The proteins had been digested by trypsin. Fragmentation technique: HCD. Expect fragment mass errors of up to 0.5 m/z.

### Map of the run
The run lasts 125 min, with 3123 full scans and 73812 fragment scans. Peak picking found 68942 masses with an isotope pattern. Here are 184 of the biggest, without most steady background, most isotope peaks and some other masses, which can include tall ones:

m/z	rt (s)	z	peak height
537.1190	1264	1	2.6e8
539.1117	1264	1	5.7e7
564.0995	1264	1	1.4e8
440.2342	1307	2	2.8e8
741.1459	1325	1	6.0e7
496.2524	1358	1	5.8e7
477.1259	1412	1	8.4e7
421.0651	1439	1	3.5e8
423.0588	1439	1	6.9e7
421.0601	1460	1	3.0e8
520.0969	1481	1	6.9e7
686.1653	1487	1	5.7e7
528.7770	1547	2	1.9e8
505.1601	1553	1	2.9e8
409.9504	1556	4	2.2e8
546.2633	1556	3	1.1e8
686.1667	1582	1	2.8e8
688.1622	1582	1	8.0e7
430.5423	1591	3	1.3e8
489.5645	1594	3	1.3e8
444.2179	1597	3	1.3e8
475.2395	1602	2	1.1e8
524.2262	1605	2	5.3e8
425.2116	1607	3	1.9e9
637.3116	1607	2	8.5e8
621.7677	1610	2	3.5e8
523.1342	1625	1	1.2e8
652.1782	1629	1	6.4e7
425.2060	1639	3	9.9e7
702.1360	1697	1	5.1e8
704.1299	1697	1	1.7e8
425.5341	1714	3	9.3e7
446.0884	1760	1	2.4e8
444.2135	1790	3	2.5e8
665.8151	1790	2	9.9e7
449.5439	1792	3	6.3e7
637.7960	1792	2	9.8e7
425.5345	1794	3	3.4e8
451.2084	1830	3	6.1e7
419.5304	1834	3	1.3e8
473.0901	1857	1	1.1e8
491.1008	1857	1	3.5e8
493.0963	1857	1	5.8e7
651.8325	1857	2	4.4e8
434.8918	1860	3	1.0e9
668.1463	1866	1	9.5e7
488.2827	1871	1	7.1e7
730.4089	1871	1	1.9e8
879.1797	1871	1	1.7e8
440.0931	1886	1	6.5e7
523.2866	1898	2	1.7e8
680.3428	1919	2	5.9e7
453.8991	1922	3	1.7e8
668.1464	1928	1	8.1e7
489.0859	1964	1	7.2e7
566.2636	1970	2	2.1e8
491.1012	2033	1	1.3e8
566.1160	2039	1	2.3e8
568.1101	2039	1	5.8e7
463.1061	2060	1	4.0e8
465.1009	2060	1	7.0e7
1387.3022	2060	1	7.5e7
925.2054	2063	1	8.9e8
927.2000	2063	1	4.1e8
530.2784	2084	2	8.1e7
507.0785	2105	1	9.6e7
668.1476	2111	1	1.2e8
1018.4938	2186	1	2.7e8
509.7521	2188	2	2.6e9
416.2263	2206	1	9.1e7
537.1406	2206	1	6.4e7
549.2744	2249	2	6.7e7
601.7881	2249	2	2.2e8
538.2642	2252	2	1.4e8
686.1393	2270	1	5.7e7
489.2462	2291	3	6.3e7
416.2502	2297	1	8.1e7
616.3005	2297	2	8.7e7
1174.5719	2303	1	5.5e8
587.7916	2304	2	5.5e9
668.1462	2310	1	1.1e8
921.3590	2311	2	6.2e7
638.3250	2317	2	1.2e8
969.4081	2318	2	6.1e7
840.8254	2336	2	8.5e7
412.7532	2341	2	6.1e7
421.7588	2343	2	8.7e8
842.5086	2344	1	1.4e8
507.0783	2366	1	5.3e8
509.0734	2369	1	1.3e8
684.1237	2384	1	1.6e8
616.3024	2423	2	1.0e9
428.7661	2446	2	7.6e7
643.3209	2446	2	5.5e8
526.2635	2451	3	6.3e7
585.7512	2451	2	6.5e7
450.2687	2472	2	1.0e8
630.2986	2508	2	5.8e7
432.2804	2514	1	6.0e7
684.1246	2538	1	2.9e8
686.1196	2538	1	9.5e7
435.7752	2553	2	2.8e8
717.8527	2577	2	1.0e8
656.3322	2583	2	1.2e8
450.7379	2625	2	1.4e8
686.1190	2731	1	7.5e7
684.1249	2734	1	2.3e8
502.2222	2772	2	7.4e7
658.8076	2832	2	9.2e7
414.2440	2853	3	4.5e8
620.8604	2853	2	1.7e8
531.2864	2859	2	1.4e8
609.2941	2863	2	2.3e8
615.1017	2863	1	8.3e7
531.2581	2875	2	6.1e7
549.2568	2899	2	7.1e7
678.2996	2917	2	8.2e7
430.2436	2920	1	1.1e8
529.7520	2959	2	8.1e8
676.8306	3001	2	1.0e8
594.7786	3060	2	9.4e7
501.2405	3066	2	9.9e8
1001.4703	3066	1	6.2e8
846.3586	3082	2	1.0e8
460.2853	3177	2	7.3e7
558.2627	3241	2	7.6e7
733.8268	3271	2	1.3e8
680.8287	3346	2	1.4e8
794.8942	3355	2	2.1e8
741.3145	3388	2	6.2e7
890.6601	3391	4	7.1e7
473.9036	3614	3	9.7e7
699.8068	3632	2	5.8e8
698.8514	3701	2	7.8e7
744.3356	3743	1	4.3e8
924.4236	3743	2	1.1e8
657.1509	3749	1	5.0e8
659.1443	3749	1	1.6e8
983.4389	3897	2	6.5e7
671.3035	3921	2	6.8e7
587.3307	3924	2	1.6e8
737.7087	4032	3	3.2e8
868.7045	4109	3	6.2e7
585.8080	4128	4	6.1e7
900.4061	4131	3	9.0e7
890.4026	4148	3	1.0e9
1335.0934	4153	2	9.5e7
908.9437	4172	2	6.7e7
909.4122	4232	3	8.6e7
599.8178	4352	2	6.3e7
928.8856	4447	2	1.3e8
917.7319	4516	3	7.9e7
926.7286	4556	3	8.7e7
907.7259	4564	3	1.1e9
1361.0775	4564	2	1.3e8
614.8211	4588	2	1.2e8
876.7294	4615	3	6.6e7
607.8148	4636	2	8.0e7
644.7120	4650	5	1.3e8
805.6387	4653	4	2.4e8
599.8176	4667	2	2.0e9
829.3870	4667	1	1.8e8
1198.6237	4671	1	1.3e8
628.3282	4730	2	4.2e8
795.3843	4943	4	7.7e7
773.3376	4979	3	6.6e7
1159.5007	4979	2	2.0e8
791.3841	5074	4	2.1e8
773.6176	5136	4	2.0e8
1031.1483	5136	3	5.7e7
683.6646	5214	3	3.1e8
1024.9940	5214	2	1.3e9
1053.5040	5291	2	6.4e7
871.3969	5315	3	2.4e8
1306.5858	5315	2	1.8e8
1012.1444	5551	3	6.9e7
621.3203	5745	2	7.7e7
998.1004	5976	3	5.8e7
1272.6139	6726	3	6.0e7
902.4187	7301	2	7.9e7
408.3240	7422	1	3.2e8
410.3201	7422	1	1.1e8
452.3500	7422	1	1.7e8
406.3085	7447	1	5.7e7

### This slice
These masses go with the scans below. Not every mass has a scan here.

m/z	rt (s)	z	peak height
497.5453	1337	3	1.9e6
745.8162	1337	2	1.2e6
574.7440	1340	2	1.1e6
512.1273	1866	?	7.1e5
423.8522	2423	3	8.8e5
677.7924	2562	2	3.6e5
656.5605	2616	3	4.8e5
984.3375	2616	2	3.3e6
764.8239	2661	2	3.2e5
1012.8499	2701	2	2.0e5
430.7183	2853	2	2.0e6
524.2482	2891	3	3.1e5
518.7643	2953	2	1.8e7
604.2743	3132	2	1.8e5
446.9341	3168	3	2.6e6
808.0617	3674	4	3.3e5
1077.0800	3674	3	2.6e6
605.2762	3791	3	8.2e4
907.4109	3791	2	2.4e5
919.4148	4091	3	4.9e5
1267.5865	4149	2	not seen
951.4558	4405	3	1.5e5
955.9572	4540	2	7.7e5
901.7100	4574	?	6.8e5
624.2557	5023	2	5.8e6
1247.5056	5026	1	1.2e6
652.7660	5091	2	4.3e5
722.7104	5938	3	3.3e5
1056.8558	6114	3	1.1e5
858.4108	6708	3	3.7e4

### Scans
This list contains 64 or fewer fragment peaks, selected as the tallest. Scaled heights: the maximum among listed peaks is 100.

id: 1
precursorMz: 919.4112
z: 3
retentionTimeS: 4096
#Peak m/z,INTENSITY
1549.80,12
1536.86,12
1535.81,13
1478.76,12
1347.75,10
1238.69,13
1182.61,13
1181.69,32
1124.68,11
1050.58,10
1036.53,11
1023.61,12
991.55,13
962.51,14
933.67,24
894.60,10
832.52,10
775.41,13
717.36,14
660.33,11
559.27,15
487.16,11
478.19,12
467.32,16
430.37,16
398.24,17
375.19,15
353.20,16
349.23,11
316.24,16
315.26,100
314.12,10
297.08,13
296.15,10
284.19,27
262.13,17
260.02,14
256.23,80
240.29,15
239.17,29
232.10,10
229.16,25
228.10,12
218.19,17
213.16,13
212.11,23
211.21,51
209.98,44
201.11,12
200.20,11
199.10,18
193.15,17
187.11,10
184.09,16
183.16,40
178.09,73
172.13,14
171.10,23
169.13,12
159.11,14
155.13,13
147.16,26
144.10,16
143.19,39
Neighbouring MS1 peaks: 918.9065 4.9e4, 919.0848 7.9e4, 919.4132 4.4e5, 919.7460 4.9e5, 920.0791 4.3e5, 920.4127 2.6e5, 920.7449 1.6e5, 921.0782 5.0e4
Putative IDs: not identified

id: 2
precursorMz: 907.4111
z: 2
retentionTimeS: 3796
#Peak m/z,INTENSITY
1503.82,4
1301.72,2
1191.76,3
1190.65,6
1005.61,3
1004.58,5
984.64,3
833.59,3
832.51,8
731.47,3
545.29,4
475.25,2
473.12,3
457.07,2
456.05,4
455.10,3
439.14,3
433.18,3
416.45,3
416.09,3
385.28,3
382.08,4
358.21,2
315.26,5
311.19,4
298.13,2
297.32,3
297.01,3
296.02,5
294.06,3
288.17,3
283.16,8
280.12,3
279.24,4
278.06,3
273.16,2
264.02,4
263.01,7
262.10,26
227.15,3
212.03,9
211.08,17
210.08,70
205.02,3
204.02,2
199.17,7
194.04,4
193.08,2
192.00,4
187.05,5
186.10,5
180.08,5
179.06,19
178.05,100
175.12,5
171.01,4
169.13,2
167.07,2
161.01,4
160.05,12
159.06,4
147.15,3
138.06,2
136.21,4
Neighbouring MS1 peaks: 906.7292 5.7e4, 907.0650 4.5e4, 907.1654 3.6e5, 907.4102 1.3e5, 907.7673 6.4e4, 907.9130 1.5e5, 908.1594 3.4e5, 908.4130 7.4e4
Putative IDs: {"YFGQQGEGDTWEQLR": 0.90}
Marked peaks:
283.16 a2
832.51 y6
1190.65 y10
1004.58 y8
175.12 y1
545.29 y4
311.19 b2
159.06 W immonium
1503.82 y13
731.47 y5
1191.76 y10 M+1
833.59 y6 M+1
416.45 y3
1005.61 y8 M+1
288.17 y2
1301.72 y11-NH3

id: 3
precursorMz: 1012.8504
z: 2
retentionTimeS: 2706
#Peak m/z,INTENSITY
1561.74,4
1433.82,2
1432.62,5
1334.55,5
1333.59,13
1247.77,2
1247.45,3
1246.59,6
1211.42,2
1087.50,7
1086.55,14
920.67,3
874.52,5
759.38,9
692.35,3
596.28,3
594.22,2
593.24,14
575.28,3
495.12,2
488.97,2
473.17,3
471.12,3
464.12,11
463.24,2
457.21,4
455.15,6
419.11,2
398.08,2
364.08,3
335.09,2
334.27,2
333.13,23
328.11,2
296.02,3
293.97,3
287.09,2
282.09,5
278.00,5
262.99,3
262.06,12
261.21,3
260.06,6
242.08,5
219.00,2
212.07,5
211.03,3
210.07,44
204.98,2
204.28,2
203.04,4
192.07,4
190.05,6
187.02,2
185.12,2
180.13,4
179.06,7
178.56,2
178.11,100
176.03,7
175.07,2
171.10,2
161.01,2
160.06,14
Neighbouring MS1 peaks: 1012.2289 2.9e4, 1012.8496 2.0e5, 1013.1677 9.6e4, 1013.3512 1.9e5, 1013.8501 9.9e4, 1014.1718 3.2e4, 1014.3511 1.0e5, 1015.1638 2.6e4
Putative IDs: {"(cam)-C(cam)DMEVSC(cam)PDDYTC(cam)C(cam)R": 0.60, "C(cam)D(cam)MEVSC(cam)PDDYTC(cam)C(cam)R": 0.30}
Positional isomers that this scan does not fully resolve.
Marked peaks under the best match:
333.13 b2
1086.55 y8
593.24 b4
1333.59 y10
464.12 b3
759.38 y5
1087.50 y8 M+1
1246.59 y9
190.05 a1
1432.62 y11
874.52 y6
1334.55 y10 M+1
1561.74 y12
692.35 b5
596.28 y4
1247.45 y9 M+1
575.28 b4-H2O
335.09 y2
594.22 b4 M+1
1433.82 y11 M+1
175.07 y1

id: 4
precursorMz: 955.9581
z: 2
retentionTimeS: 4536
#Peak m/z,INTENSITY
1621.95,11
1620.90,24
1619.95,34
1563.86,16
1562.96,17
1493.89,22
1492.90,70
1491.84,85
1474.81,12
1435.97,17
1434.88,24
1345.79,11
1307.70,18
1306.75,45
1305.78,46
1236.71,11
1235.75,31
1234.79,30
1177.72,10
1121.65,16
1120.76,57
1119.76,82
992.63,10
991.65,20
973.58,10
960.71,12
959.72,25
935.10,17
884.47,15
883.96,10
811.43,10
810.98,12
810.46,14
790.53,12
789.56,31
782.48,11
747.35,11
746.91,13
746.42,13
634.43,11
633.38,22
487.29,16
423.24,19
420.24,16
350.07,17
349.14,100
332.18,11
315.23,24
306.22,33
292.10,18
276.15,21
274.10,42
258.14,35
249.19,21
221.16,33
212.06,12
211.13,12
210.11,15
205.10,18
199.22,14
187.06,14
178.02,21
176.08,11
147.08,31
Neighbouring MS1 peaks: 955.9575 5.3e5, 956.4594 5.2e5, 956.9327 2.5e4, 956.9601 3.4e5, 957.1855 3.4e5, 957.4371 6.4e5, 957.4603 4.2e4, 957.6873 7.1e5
Putative IDs: {"(carb)-TFGAGEADC(cam)GLRPLFEK": 0.90}
Marked peaks:
349.14 b3
1491.84 y13
1119.76 y9
1492.90 y13 M+1
1120.76 y9 M+1
1305.78 y11
1306.75 y11 M+1
274.10 b2-H2O
1619.95 y15
147.08 y1
789.56 y6
1234.79 y10
959.72 y8
1620.90 y15 M+1
1434.88 y12
633.38 y5
276.15 y2
423.24 y3
292.10 b2
1435.97 y12 M+1
350.07 b3 M+1
1562.96 y14
1563.86 y14 M+1
420.24 b4
810.46 y15^2+
746.42 y13^2+
790.53 y6 M+1
960.71 y8 M+1
1474.81 y13-NH3
634.43 y5 M+1
883.96 y16^2+

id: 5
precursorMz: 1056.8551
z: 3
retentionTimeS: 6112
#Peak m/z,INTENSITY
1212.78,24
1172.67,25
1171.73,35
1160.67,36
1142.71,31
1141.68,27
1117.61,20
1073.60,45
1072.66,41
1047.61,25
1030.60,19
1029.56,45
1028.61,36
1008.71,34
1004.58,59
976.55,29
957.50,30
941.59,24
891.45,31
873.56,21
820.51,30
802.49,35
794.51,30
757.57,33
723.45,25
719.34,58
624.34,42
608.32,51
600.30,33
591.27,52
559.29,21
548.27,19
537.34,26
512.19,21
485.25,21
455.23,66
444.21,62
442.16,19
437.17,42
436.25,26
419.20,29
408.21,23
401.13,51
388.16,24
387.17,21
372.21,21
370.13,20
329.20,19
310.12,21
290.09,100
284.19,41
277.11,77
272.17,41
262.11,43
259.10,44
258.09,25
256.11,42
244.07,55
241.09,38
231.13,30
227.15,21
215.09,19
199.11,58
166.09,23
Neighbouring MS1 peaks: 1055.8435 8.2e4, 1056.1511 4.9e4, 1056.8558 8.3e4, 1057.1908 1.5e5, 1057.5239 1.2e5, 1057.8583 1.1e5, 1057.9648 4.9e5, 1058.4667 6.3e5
Putative IDs: {"RLLGGLM(ox)EADVNEEGVQEALSFAVSEFNK": 0.99}
Marked peaks:
624.34 y5
1072.66 b10
1028.61 y9
1171.73 b11
757.57 b7
794.51 y7
957.50 b9
1141.68 y10
537.34 y4
1172.67 b11 M+1
723.45 y6
1212.78 y11
941.59 y8
408.21 y3

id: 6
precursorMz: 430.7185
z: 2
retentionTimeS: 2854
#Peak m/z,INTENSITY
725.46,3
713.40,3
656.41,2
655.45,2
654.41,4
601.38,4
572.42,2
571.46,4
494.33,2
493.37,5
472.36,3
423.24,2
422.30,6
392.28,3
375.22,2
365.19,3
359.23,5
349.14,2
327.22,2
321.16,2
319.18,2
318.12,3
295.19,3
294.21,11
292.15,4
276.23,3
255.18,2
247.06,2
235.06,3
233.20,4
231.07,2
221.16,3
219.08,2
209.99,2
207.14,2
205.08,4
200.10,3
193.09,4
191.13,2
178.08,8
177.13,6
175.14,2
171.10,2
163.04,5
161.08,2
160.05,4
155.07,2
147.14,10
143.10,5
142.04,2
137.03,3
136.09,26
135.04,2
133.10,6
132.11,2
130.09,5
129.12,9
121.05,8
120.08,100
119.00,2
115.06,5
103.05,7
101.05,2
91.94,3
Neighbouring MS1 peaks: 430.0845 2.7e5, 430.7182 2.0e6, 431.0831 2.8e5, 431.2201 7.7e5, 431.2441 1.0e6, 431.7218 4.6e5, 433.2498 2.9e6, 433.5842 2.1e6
Putative IDs: {"FGYAGAFK": 0.99}
Marked peaks:
136.09 Y immonium
294.21 y2
147.14 y1
129.12 y1-H2O
177.13 a2
493.37 y5
205.08 b2
713.40 y7
276.23 y2-H2O
365.19 y3
494.33 y5 M+1

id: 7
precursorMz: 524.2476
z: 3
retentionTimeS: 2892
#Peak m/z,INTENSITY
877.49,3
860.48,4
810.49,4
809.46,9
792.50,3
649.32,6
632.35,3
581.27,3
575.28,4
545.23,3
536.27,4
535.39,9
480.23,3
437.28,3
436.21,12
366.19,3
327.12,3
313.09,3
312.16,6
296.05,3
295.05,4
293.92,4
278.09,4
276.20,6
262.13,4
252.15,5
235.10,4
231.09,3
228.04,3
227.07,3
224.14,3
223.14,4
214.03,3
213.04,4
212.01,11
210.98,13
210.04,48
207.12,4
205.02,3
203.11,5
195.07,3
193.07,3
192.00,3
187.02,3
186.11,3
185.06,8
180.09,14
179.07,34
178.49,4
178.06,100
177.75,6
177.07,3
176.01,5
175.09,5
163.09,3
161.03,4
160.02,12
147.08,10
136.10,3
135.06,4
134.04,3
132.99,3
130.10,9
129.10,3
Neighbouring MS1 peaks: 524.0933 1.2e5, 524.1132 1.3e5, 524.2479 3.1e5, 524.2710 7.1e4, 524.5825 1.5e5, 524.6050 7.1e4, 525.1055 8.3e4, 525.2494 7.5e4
Putative IDs: {"DDVNHLDLNVC(cam)TR": 0.99}
Marked peaks:
436.21 y3
535.39 y4
809.46 b7
312.16 b3-H2O
649.32 y5
276.20 y2
203.11 a2
175.09 y1
810.49 b7 M+1
536.27 y4 M+1
437.28 y3 M+1
231.09 b2
877.49 y7
581.27 b5

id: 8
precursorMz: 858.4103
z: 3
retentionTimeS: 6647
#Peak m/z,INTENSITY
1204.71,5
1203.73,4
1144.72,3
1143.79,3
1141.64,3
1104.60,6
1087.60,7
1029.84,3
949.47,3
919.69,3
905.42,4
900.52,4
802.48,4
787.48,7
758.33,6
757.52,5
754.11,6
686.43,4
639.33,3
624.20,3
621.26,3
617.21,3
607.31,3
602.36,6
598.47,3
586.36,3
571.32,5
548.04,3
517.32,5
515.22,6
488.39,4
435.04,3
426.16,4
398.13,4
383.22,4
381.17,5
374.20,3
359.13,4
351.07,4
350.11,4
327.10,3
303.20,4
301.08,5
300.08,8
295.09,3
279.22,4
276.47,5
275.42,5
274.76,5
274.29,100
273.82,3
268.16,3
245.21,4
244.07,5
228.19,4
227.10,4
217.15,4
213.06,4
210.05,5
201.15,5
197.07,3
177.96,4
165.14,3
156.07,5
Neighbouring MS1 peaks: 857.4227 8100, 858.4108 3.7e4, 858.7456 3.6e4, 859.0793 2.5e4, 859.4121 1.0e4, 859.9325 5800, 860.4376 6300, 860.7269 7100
Putative IDs: {"KDPEGLFLQDNIVAEFSVDENGH": 0.99}
Marked peaks:
787.48 b7
1104.60 y10
602.36 y11^2+
156.07 y1
571.32 y5
244.07 b2
757.52 y7
213.06 y2
1203.73 y11
900.52 b8
327.10 y3
1143.79 b10

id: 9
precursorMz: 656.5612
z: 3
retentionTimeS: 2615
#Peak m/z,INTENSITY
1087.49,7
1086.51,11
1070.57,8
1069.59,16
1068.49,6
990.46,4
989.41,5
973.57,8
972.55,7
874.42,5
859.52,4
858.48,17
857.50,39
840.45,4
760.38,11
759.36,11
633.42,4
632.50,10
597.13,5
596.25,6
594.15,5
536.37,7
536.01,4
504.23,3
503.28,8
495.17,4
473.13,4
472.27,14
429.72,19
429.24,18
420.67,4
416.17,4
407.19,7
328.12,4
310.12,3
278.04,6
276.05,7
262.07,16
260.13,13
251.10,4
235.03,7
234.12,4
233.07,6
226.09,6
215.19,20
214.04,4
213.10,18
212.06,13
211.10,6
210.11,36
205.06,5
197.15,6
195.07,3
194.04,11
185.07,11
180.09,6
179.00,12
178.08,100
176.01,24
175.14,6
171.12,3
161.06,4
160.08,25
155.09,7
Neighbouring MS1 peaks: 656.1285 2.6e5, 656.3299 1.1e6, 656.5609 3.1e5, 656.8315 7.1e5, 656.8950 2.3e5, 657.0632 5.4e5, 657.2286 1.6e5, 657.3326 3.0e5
Putative IDs: {"C(cam)DMEVSC(cam)PDDYTC(cam)C(cam)R": 0.99}
Marked peaks:
1086.51 y8
759.36 y5
407.19 b3
276.05 b2
1087.49 y8 M+1
596.25 y4
175.14 y1
874.42 y6
989.41 y7
536.01 b4
990.46 y7 M+1

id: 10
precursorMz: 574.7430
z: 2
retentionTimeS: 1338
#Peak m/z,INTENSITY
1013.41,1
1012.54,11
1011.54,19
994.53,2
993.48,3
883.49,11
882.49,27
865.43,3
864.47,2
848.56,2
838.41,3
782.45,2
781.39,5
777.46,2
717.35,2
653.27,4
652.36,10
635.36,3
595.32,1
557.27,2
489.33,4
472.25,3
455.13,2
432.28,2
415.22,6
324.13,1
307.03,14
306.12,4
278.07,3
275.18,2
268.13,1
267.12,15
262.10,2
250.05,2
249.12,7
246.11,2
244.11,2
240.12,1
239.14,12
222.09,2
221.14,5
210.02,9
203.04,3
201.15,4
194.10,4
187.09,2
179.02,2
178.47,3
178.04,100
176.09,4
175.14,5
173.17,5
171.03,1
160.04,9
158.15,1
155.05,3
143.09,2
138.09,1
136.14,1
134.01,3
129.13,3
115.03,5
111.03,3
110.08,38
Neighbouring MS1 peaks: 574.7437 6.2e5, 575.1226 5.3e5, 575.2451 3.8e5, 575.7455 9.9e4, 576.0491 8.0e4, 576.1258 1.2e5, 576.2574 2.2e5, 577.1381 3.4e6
Putative IDs: {"HETEYGPC(cam)R": 0.99}
Marked peaks:
882.49 y7
1011.54 y8
267.12 b2
239.14 a2
883.49 y7 M+1
1012.54 y8 M+1
652.36 y5
249.12 b2-H2O
415.22 y3-NH3
175.14 y1
781.39 y6
653.27 y5 M+1
489.33 y4
472.25 y4-NH3
993.48 y8-H2O
635.36 y5-NH3
865.43 y7-NH3
432.28 y3
864.47 y7-H2O
782.45 y6 M+1
717.35 b6
136.14 Y immonium

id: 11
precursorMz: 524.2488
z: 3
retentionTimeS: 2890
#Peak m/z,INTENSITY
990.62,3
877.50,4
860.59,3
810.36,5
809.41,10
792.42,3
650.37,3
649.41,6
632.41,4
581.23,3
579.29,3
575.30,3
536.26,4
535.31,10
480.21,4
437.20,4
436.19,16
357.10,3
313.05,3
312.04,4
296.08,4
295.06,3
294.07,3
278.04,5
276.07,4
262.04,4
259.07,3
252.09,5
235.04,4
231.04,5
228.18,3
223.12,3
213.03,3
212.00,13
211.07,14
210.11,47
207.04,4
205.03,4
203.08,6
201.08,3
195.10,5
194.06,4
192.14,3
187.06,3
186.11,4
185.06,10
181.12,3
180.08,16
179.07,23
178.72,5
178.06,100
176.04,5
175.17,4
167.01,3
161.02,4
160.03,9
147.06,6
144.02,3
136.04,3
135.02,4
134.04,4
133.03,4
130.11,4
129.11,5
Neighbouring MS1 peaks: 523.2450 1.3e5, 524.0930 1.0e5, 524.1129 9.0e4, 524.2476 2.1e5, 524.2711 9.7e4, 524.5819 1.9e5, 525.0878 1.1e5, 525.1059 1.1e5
Same precursor as scan 7 and at about the same time. Recurring here: scan 7's b2, b5, b7, y1, y3, y4, y5 and y7.
Putative IDs: {"DDVNHLDLNVC(cam)TR": 0.99}
Marked peaks:
436.19 y3
535.31 y4
809.41 b7
203.08 a2
649.41 y5
231.04 b2
810.36 b7 M+1
175.17 y1
437.20 y3 M+1
877.50 y7
536.26 y4 M+1
990.62 y8
581.23 b5

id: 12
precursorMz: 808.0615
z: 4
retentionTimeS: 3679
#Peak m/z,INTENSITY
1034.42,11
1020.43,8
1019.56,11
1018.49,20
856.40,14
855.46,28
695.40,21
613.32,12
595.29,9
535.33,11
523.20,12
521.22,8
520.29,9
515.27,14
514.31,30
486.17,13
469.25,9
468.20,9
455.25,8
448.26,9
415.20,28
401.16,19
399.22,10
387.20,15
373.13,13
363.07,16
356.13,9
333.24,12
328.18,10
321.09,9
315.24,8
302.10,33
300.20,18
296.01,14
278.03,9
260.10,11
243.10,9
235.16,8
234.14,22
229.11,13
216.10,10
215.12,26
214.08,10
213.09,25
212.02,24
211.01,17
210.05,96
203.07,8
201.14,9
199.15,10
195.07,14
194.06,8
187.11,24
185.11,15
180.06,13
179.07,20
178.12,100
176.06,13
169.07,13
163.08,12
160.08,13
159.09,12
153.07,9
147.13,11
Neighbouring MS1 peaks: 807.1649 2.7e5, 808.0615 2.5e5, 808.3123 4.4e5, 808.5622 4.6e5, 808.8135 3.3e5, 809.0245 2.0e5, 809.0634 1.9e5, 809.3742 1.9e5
Putative IDs: {"VDADLVC(cam)PDFC(cam)C(cam)GHC(cam)YNQYC(cam)C(cam)SDVSK": 0.90}
Marked peaks:
514.31 b5
855.46 y7
215.12 b2
187.11 a2
234.14 y2
695.40 y6
1018.49 y8
401.16 b4
856.40 y7 M+1
515.27 b5 M+1
613.32 b6
333.24 y3
535.33 y5
147.13 y1
1019.56 y8 M+1
448.26 y4
315.24 y3-H2O

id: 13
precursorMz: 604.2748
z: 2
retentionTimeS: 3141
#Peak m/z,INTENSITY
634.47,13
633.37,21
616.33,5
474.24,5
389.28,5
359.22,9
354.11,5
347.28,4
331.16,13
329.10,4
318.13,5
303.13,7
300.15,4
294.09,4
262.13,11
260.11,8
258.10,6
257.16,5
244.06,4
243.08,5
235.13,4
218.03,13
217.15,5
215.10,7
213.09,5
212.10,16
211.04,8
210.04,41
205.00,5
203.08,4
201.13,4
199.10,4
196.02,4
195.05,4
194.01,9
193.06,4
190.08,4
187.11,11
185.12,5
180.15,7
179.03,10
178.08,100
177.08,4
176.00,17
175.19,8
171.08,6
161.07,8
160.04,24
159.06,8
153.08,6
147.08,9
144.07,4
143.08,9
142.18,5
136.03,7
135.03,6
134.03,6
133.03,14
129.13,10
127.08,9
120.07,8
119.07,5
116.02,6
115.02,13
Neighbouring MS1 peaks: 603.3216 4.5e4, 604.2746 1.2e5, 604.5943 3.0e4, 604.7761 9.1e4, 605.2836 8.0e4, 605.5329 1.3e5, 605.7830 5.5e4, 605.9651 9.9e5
Putative IDs: {"C(cam)GLEDPFNQK": 0.80}
Marked peaks:
633.37 y5
133.03 a1
331.16 b3
218.03 b2
129.13 y1-H2O
147.08 y1
120.07 F immonium
303.13 a3
258.10 y2-NH3
389.28 y3
257.16 y2-H2O
616.33 y5-NH3
190.08 a2

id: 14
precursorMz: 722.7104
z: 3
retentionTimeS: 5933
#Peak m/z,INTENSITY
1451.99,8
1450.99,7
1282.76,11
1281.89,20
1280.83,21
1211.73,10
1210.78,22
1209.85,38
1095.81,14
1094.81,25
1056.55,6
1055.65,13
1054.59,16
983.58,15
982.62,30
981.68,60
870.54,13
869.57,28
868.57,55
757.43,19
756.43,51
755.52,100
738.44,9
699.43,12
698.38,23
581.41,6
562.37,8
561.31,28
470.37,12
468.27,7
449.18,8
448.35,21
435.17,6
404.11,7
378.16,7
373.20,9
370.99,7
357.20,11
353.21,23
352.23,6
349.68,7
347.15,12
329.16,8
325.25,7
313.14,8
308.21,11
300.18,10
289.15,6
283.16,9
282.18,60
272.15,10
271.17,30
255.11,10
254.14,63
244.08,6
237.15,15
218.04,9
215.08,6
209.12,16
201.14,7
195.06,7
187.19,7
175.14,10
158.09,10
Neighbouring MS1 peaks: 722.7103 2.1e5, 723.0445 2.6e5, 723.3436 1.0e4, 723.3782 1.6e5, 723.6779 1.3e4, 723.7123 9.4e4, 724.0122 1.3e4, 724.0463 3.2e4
Putative IDs: {"(cam)-QLAC(cam)GEGLADLIIGHLC(cam)IR": 0.50, "QLAC(cam)GE(cam)GLADLIIGHLC(cam)IR": 0.10}
Positional isomers that this scan does not fully resolve.
Marked peaks under the best match:
755.52 y6
282.18 b2-NH3
981.68 y8
868.57 y7
756.43 y6 M+1
1209.85 y10
982.62 y8 M+1
271.17 a2
869.57 y7 M+1
561.31 y4
1094.81 y9
698.38 b6-H2O or y5
353.21 b3-NH3
1210.78 y10 M+1
448.35 y3
1280.83 y11
1281.89 y11 M+1
1054.59 b10-H2O
1095.81 y9 M+1
1055.65 b10-H2O M+1
470.37 b9-H2O^2+
175.14 y1
738.44 y6-NH3
449.18 y3 M+1
562.37 y4 M+1
1450.99 y13
404.11 y10^3+
352.23 b3-H2O

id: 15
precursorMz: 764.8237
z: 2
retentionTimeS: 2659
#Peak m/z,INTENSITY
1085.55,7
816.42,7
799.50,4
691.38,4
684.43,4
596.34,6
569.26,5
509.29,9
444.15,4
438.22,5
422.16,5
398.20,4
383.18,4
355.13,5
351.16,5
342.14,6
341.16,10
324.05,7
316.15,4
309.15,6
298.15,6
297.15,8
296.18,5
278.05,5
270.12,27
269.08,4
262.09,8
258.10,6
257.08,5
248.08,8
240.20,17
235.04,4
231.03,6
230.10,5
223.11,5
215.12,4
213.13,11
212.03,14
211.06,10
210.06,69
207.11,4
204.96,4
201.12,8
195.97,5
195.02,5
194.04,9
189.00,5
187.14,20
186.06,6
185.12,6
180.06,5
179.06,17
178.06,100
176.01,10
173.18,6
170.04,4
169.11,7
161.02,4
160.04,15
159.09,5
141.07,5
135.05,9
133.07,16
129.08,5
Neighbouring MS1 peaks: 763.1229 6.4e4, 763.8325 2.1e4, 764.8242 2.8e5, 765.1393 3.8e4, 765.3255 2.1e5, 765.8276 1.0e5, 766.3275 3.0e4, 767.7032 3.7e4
Putative IDs: {"GEEGAPGDPAASLEDN": 0.85}
Marked peaks:
187.14 b2
133.07 y1
248.08 y2
169.11 b2-H2O
816.42 y8
1085.55 y11
231.03 y2-NH3
159.09 a2
230.10 y2-H2O
355.13 b4-H2O
444.15 b5
316.15 b3

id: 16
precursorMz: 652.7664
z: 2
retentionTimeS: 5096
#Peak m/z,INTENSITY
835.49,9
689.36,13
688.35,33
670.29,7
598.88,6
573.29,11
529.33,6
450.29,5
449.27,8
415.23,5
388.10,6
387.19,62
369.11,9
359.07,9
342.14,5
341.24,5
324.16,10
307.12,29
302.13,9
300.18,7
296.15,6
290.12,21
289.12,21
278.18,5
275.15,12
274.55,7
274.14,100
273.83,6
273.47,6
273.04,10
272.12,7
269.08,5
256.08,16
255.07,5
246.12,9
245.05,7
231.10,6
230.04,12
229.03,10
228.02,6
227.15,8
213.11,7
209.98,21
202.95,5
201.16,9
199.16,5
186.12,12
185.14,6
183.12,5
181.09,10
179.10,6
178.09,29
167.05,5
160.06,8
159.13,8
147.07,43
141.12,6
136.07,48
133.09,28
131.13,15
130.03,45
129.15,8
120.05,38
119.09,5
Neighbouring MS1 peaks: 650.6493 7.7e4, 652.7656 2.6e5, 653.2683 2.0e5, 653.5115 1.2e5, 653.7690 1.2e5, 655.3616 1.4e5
Putative IDs: {"(cam)-TDIWDFYC(cam)Q": 0.75}
Marked peaks:
274.14 b2
387.19 b3
136.07 Y immonium
130.03 y1-NH3
147.07 y1
120.05 F immonium
688.35 b5
307.12 y2
290.12 y2-NH3
289.12 y2-H2O
256.08 b2-H2O
689.36 b5 M+1
573.29 b4
246.12 a2
359.07 a3
835.49 b6
369.11 b3-H2O
129.15 y1-H2O
670.29 b5-H2O
388.10 b3 M+1

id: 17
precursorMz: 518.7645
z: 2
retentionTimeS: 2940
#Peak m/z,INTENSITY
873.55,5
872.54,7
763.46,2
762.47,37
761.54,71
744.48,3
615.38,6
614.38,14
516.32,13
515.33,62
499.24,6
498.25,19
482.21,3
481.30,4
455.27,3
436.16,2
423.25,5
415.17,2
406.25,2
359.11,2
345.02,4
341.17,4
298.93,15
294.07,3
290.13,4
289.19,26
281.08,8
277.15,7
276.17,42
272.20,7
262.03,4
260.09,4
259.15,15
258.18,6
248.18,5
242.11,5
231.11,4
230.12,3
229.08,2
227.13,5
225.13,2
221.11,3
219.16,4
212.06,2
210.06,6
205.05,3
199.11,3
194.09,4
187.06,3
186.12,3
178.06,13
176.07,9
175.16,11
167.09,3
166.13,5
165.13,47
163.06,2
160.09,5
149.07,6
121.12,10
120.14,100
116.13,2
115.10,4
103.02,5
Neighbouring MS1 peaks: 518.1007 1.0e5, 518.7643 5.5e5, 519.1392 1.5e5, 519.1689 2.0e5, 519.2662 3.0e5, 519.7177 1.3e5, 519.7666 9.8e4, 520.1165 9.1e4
Putative IDs: {"FQFVPENR": 0.99}
Marked peaks:
761.54 y6
515.33 y4
276.17 b2
762.47 y6 M+1
289.19 y2
498.25 y4-NH3
298.93 y5-H2O^2+
259.15 b2-NH3
614.38 y5
516.32 y4 M+1
175.16 y1
272.20 y2-NH3
872.54 y7-NH3
499.24 y4-NH3 M+1
615.38 y5 M+1
248.18 a2
423.25 b3
744.48 y6-NH3
406.25 b3-NH3

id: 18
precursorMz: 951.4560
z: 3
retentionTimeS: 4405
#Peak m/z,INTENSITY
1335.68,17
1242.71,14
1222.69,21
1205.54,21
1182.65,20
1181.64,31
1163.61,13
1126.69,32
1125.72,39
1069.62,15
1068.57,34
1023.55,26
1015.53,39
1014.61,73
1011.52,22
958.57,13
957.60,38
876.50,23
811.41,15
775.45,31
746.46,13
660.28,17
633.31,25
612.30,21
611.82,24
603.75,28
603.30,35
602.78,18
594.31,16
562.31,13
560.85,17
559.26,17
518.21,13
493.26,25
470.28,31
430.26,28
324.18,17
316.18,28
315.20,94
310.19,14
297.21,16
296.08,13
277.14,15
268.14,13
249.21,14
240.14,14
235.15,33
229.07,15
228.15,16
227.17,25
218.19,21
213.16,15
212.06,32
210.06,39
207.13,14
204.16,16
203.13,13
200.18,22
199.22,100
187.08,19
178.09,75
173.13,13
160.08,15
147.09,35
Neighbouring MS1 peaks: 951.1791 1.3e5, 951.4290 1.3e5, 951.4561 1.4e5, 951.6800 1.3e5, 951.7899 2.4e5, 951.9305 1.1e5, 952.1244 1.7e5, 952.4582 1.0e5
Putative IDs: {"SLGPHSC(cam)SANGPGLYLVQGPNLYC(cam)YK": 0.90}
Marked peaks:
1014.61 y8
1015.53 y8 M+1
957.60 y7
147.09 y1
1068.57 b11
470.28 y3
633.31 y4
611.82 b13^2+
1011.52 b10
1222.69 b13
1205.54 b13-NH3
1335.68 b14
1069.62 b11 M+1
240.14 b3-H2O
310.19 y2
746.46 y5
173.13 a2
958.57 y7 M+1

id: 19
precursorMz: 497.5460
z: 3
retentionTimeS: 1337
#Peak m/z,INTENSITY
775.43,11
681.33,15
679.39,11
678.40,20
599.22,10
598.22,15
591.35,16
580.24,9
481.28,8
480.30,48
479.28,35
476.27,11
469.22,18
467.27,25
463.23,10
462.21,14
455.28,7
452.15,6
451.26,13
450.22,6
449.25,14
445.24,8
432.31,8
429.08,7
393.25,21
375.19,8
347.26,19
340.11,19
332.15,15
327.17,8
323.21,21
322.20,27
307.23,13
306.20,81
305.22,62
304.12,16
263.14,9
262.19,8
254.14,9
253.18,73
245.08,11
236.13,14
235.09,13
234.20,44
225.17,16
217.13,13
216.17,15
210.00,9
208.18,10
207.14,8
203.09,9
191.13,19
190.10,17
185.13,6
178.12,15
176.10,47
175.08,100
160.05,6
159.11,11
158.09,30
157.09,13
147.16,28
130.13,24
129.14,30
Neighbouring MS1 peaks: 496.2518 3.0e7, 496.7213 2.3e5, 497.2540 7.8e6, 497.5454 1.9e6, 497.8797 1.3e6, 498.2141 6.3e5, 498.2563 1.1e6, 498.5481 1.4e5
Putative IDs: {"DHSEETNSDELSK": 0.99}
Marked peaks:
253.18 b2
234.20 y2
129.14 y1-H2O
147.16 y1
322.20 b3-H2O
678.40 y6
347.26 y3
340.11 b3 or y6^2+
469.22 b4
591.35 y5
225.17 a2
216.17 y2-H2O
598.22 b5
681.33 b6-H2O
775.43 y7-NH3
476.27 y4
679.39 y6 M+1
580.24 b5-H2O

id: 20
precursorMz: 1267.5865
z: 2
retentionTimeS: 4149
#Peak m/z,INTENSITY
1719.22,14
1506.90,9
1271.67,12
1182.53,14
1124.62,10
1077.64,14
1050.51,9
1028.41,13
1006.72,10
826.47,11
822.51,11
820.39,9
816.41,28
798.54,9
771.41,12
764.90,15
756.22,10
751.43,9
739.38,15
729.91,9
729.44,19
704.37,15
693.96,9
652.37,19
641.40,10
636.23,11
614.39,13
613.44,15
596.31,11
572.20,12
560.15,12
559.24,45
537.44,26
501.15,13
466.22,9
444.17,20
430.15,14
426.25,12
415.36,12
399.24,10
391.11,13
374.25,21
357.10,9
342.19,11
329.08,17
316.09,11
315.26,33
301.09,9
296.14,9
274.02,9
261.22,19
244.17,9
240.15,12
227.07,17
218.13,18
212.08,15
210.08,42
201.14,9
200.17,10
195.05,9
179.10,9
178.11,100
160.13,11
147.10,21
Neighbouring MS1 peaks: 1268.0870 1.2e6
Putative IDs: {"KEPAC(cam)DDPDTEQAALAAVDYINK": 0.99}
Marked peaks:
816.41 b7
537.44 y4
147.10 y1
374.25 y3
261.22 y2
652.37 y5
729.44 b13^2+
764.90 b14^2+
1077.64 y10
1028.41 b9
240.15 b2-H2O
426.25 b4
822.51 y7
1006.72 y9
693.96 b12^2+
244.17 y2-NH3
751.43 y6
1506.90 y14

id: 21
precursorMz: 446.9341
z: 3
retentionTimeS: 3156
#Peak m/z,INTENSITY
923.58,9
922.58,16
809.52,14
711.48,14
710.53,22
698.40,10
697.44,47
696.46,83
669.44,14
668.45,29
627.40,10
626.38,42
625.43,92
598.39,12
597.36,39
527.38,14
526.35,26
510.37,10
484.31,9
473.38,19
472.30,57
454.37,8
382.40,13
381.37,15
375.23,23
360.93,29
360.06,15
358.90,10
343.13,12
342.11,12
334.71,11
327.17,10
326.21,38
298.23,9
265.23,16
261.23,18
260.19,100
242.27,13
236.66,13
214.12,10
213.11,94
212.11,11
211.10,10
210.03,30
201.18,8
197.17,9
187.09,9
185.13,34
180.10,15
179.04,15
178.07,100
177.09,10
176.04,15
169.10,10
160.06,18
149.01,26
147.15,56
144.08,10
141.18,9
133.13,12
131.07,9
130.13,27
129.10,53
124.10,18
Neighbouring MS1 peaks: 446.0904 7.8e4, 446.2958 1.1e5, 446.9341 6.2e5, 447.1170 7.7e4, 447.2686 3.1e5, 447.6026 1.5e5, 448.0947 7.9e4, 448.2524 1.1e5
Putative IDs: {"EETIPVIISPLK": 0.25, "KGTLLKPEPNNK": 0.05}
Different peptides fit this precursor.
Marked peaks under the best match:
260.19 y2
147.15 y1
129.10 y1-H2O
326.21 b6-H2O^2+
360.06 b3
342.11 b3-H2O

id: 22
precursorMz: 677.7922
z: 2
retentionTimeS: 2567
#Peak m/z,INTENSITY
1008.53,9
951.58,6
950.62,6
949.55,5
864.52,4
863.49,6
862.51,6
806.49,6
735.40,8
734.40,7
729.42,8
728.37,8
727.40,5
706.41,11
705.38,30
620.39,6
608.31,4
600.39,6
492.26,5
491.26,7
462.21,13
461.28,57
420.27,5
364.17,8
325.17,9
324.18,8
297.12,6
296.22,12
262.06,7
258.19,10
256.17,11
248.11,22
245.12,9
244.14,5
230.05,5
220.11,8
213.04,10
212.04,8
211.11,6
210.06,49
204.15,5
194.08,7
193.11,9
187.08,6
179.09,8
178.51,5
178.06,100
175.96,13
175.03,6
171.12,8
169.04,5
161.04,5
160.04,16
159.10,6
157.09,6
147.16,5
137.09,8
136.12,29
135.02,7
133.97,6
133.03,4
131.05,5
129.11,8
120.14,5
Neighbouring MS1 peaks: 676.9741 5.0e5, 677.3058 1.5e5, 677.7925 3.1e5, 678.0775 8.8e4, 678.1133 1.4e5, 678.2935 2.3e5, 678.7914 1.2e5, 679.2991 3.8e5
Putative IDs: {"SC(cam)VSTDPFPC(cam)GK": 0.99}
Marked peaks:
461.28 y4
705.38 y6
248.11 b2
462.21 y4 M+1
706.41 y6 M+1
1008.53 y9
729.42 b7-H2O
364.17 y3
129.11 y1-H2O
220.11 a2
187.08 y2-NH3
230.05 b2-H2O
204.15 y2
120.14 F immonium
147.16 y1
608.31 y5

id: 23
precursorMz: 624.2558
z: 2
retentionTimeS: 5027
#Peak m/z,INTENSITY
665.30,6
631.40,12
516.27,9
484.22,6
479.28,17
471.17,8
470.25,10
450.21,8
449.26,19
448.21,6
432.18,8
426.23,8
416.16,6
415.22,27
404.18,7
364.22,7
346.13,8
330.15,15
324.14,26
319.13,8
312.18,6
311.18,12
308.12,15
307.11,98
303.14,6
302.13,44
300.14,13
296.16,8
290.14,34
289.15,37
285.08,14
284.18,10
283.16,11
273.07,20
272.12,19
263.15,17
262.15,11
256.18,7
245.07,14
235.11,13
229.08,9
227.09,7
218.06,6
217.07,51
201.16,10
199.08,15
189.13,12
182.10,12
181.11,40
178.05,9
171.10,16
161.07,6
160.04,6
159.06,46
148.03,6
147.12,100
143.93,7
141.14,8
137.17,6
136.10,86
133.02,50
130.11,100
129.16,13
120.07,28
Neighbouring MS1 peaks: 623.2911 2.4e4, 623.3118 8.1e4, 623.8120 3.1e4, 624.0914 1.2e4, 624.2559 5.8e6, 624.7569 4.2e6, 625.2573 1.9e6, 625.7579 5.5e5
Putative IDs: {"TDIWDFYC(cam)Q": 0.99}
Marked peaks:
147.12 y1
307.11 y2
136.10 Y immonium
217.07 b2
159.06 W immonium
302.13 a3
289.15 y2-H2O
120.07 F immonium
330.15 b3
199.08 b2-H2O
129.16 y1-H2O
189.13 a2
631.40 b5
470.25 y3
516.27 b4

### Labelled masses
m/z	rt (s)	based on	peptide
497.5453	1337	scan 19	DHSEETNSDELSK
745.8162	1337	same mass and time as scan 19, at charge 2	DHSEETNSDELSK
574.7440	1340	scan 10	HETEYGPC(cam)R
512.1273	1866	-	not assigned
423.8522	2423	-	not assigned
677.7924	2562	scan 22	SC(cam)VSTDPFPC(cam)GK
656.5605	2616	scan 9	C(cam)DMEVSC(cam)PDDYTC(cam)C(cam)R
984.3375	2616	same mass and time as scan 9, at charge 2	C(cam)DMEVSC(cam)PDDYTC(cam)C(cam)R
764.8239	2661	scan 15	GEEGAPGDPAASLEDN
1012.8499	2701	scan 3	(cam)-C(cam)DMEVSC(cam)PDDYTC(cam)C(cam)R (site uncertain)
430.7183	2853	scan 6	FGYAGAFK
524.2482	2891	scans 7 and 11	DDVNHLDLNVC(cam)TR
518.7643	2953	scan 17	FQFVPENR
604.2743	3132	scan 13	C(cam)GLEDPFNQK (uncertain)
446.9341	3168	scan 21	EETIPVIISPLK (only a guess)
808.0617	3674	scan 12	VDADLVC(cam)PDFC(cam)C(cam)GHC(cam)YNQYC(cam)C(cam)SDVSK
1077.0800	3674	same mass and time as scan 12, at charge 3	VDADLVC(cam)PDFC(cam)C(cam)GHC(cam)YNQYC(cam)C(cam)SDVSK
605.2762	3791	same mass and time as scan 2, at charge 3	YFGQQGEGDTWEQLR
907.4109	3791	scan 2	YFGQQGEGDTWEQLR
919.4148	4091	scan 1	not assigned
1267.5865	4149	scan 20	KEPAC(cam)DDPDTEQAALAAVDYINK
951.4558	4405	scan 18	SLGPHSC(cam)SANGPGLYLVQGPNLYC(cam)YK
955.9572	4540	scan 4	(carb)-TFGAGEADC(cam)GLRPLFEK
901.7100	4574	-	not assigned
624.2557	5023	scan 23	TDIWDFYC(cam)Q
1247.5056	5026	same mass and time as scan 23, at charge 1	TDIWDFYC(cam)Q
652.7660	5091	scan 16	(cam)-TDIWDFYC(cam)Q (uncertain)
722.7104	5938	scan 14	(cam)-QLAC(cam)GEGLADLIIGHLC(cam)IR (uncertain)
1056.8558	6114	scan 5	RLLGGLM(ox)EADVNEEGVQEALSFAVSEFNK
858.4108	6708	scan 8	KDPEGLFLQDNIVAEFSVDENGH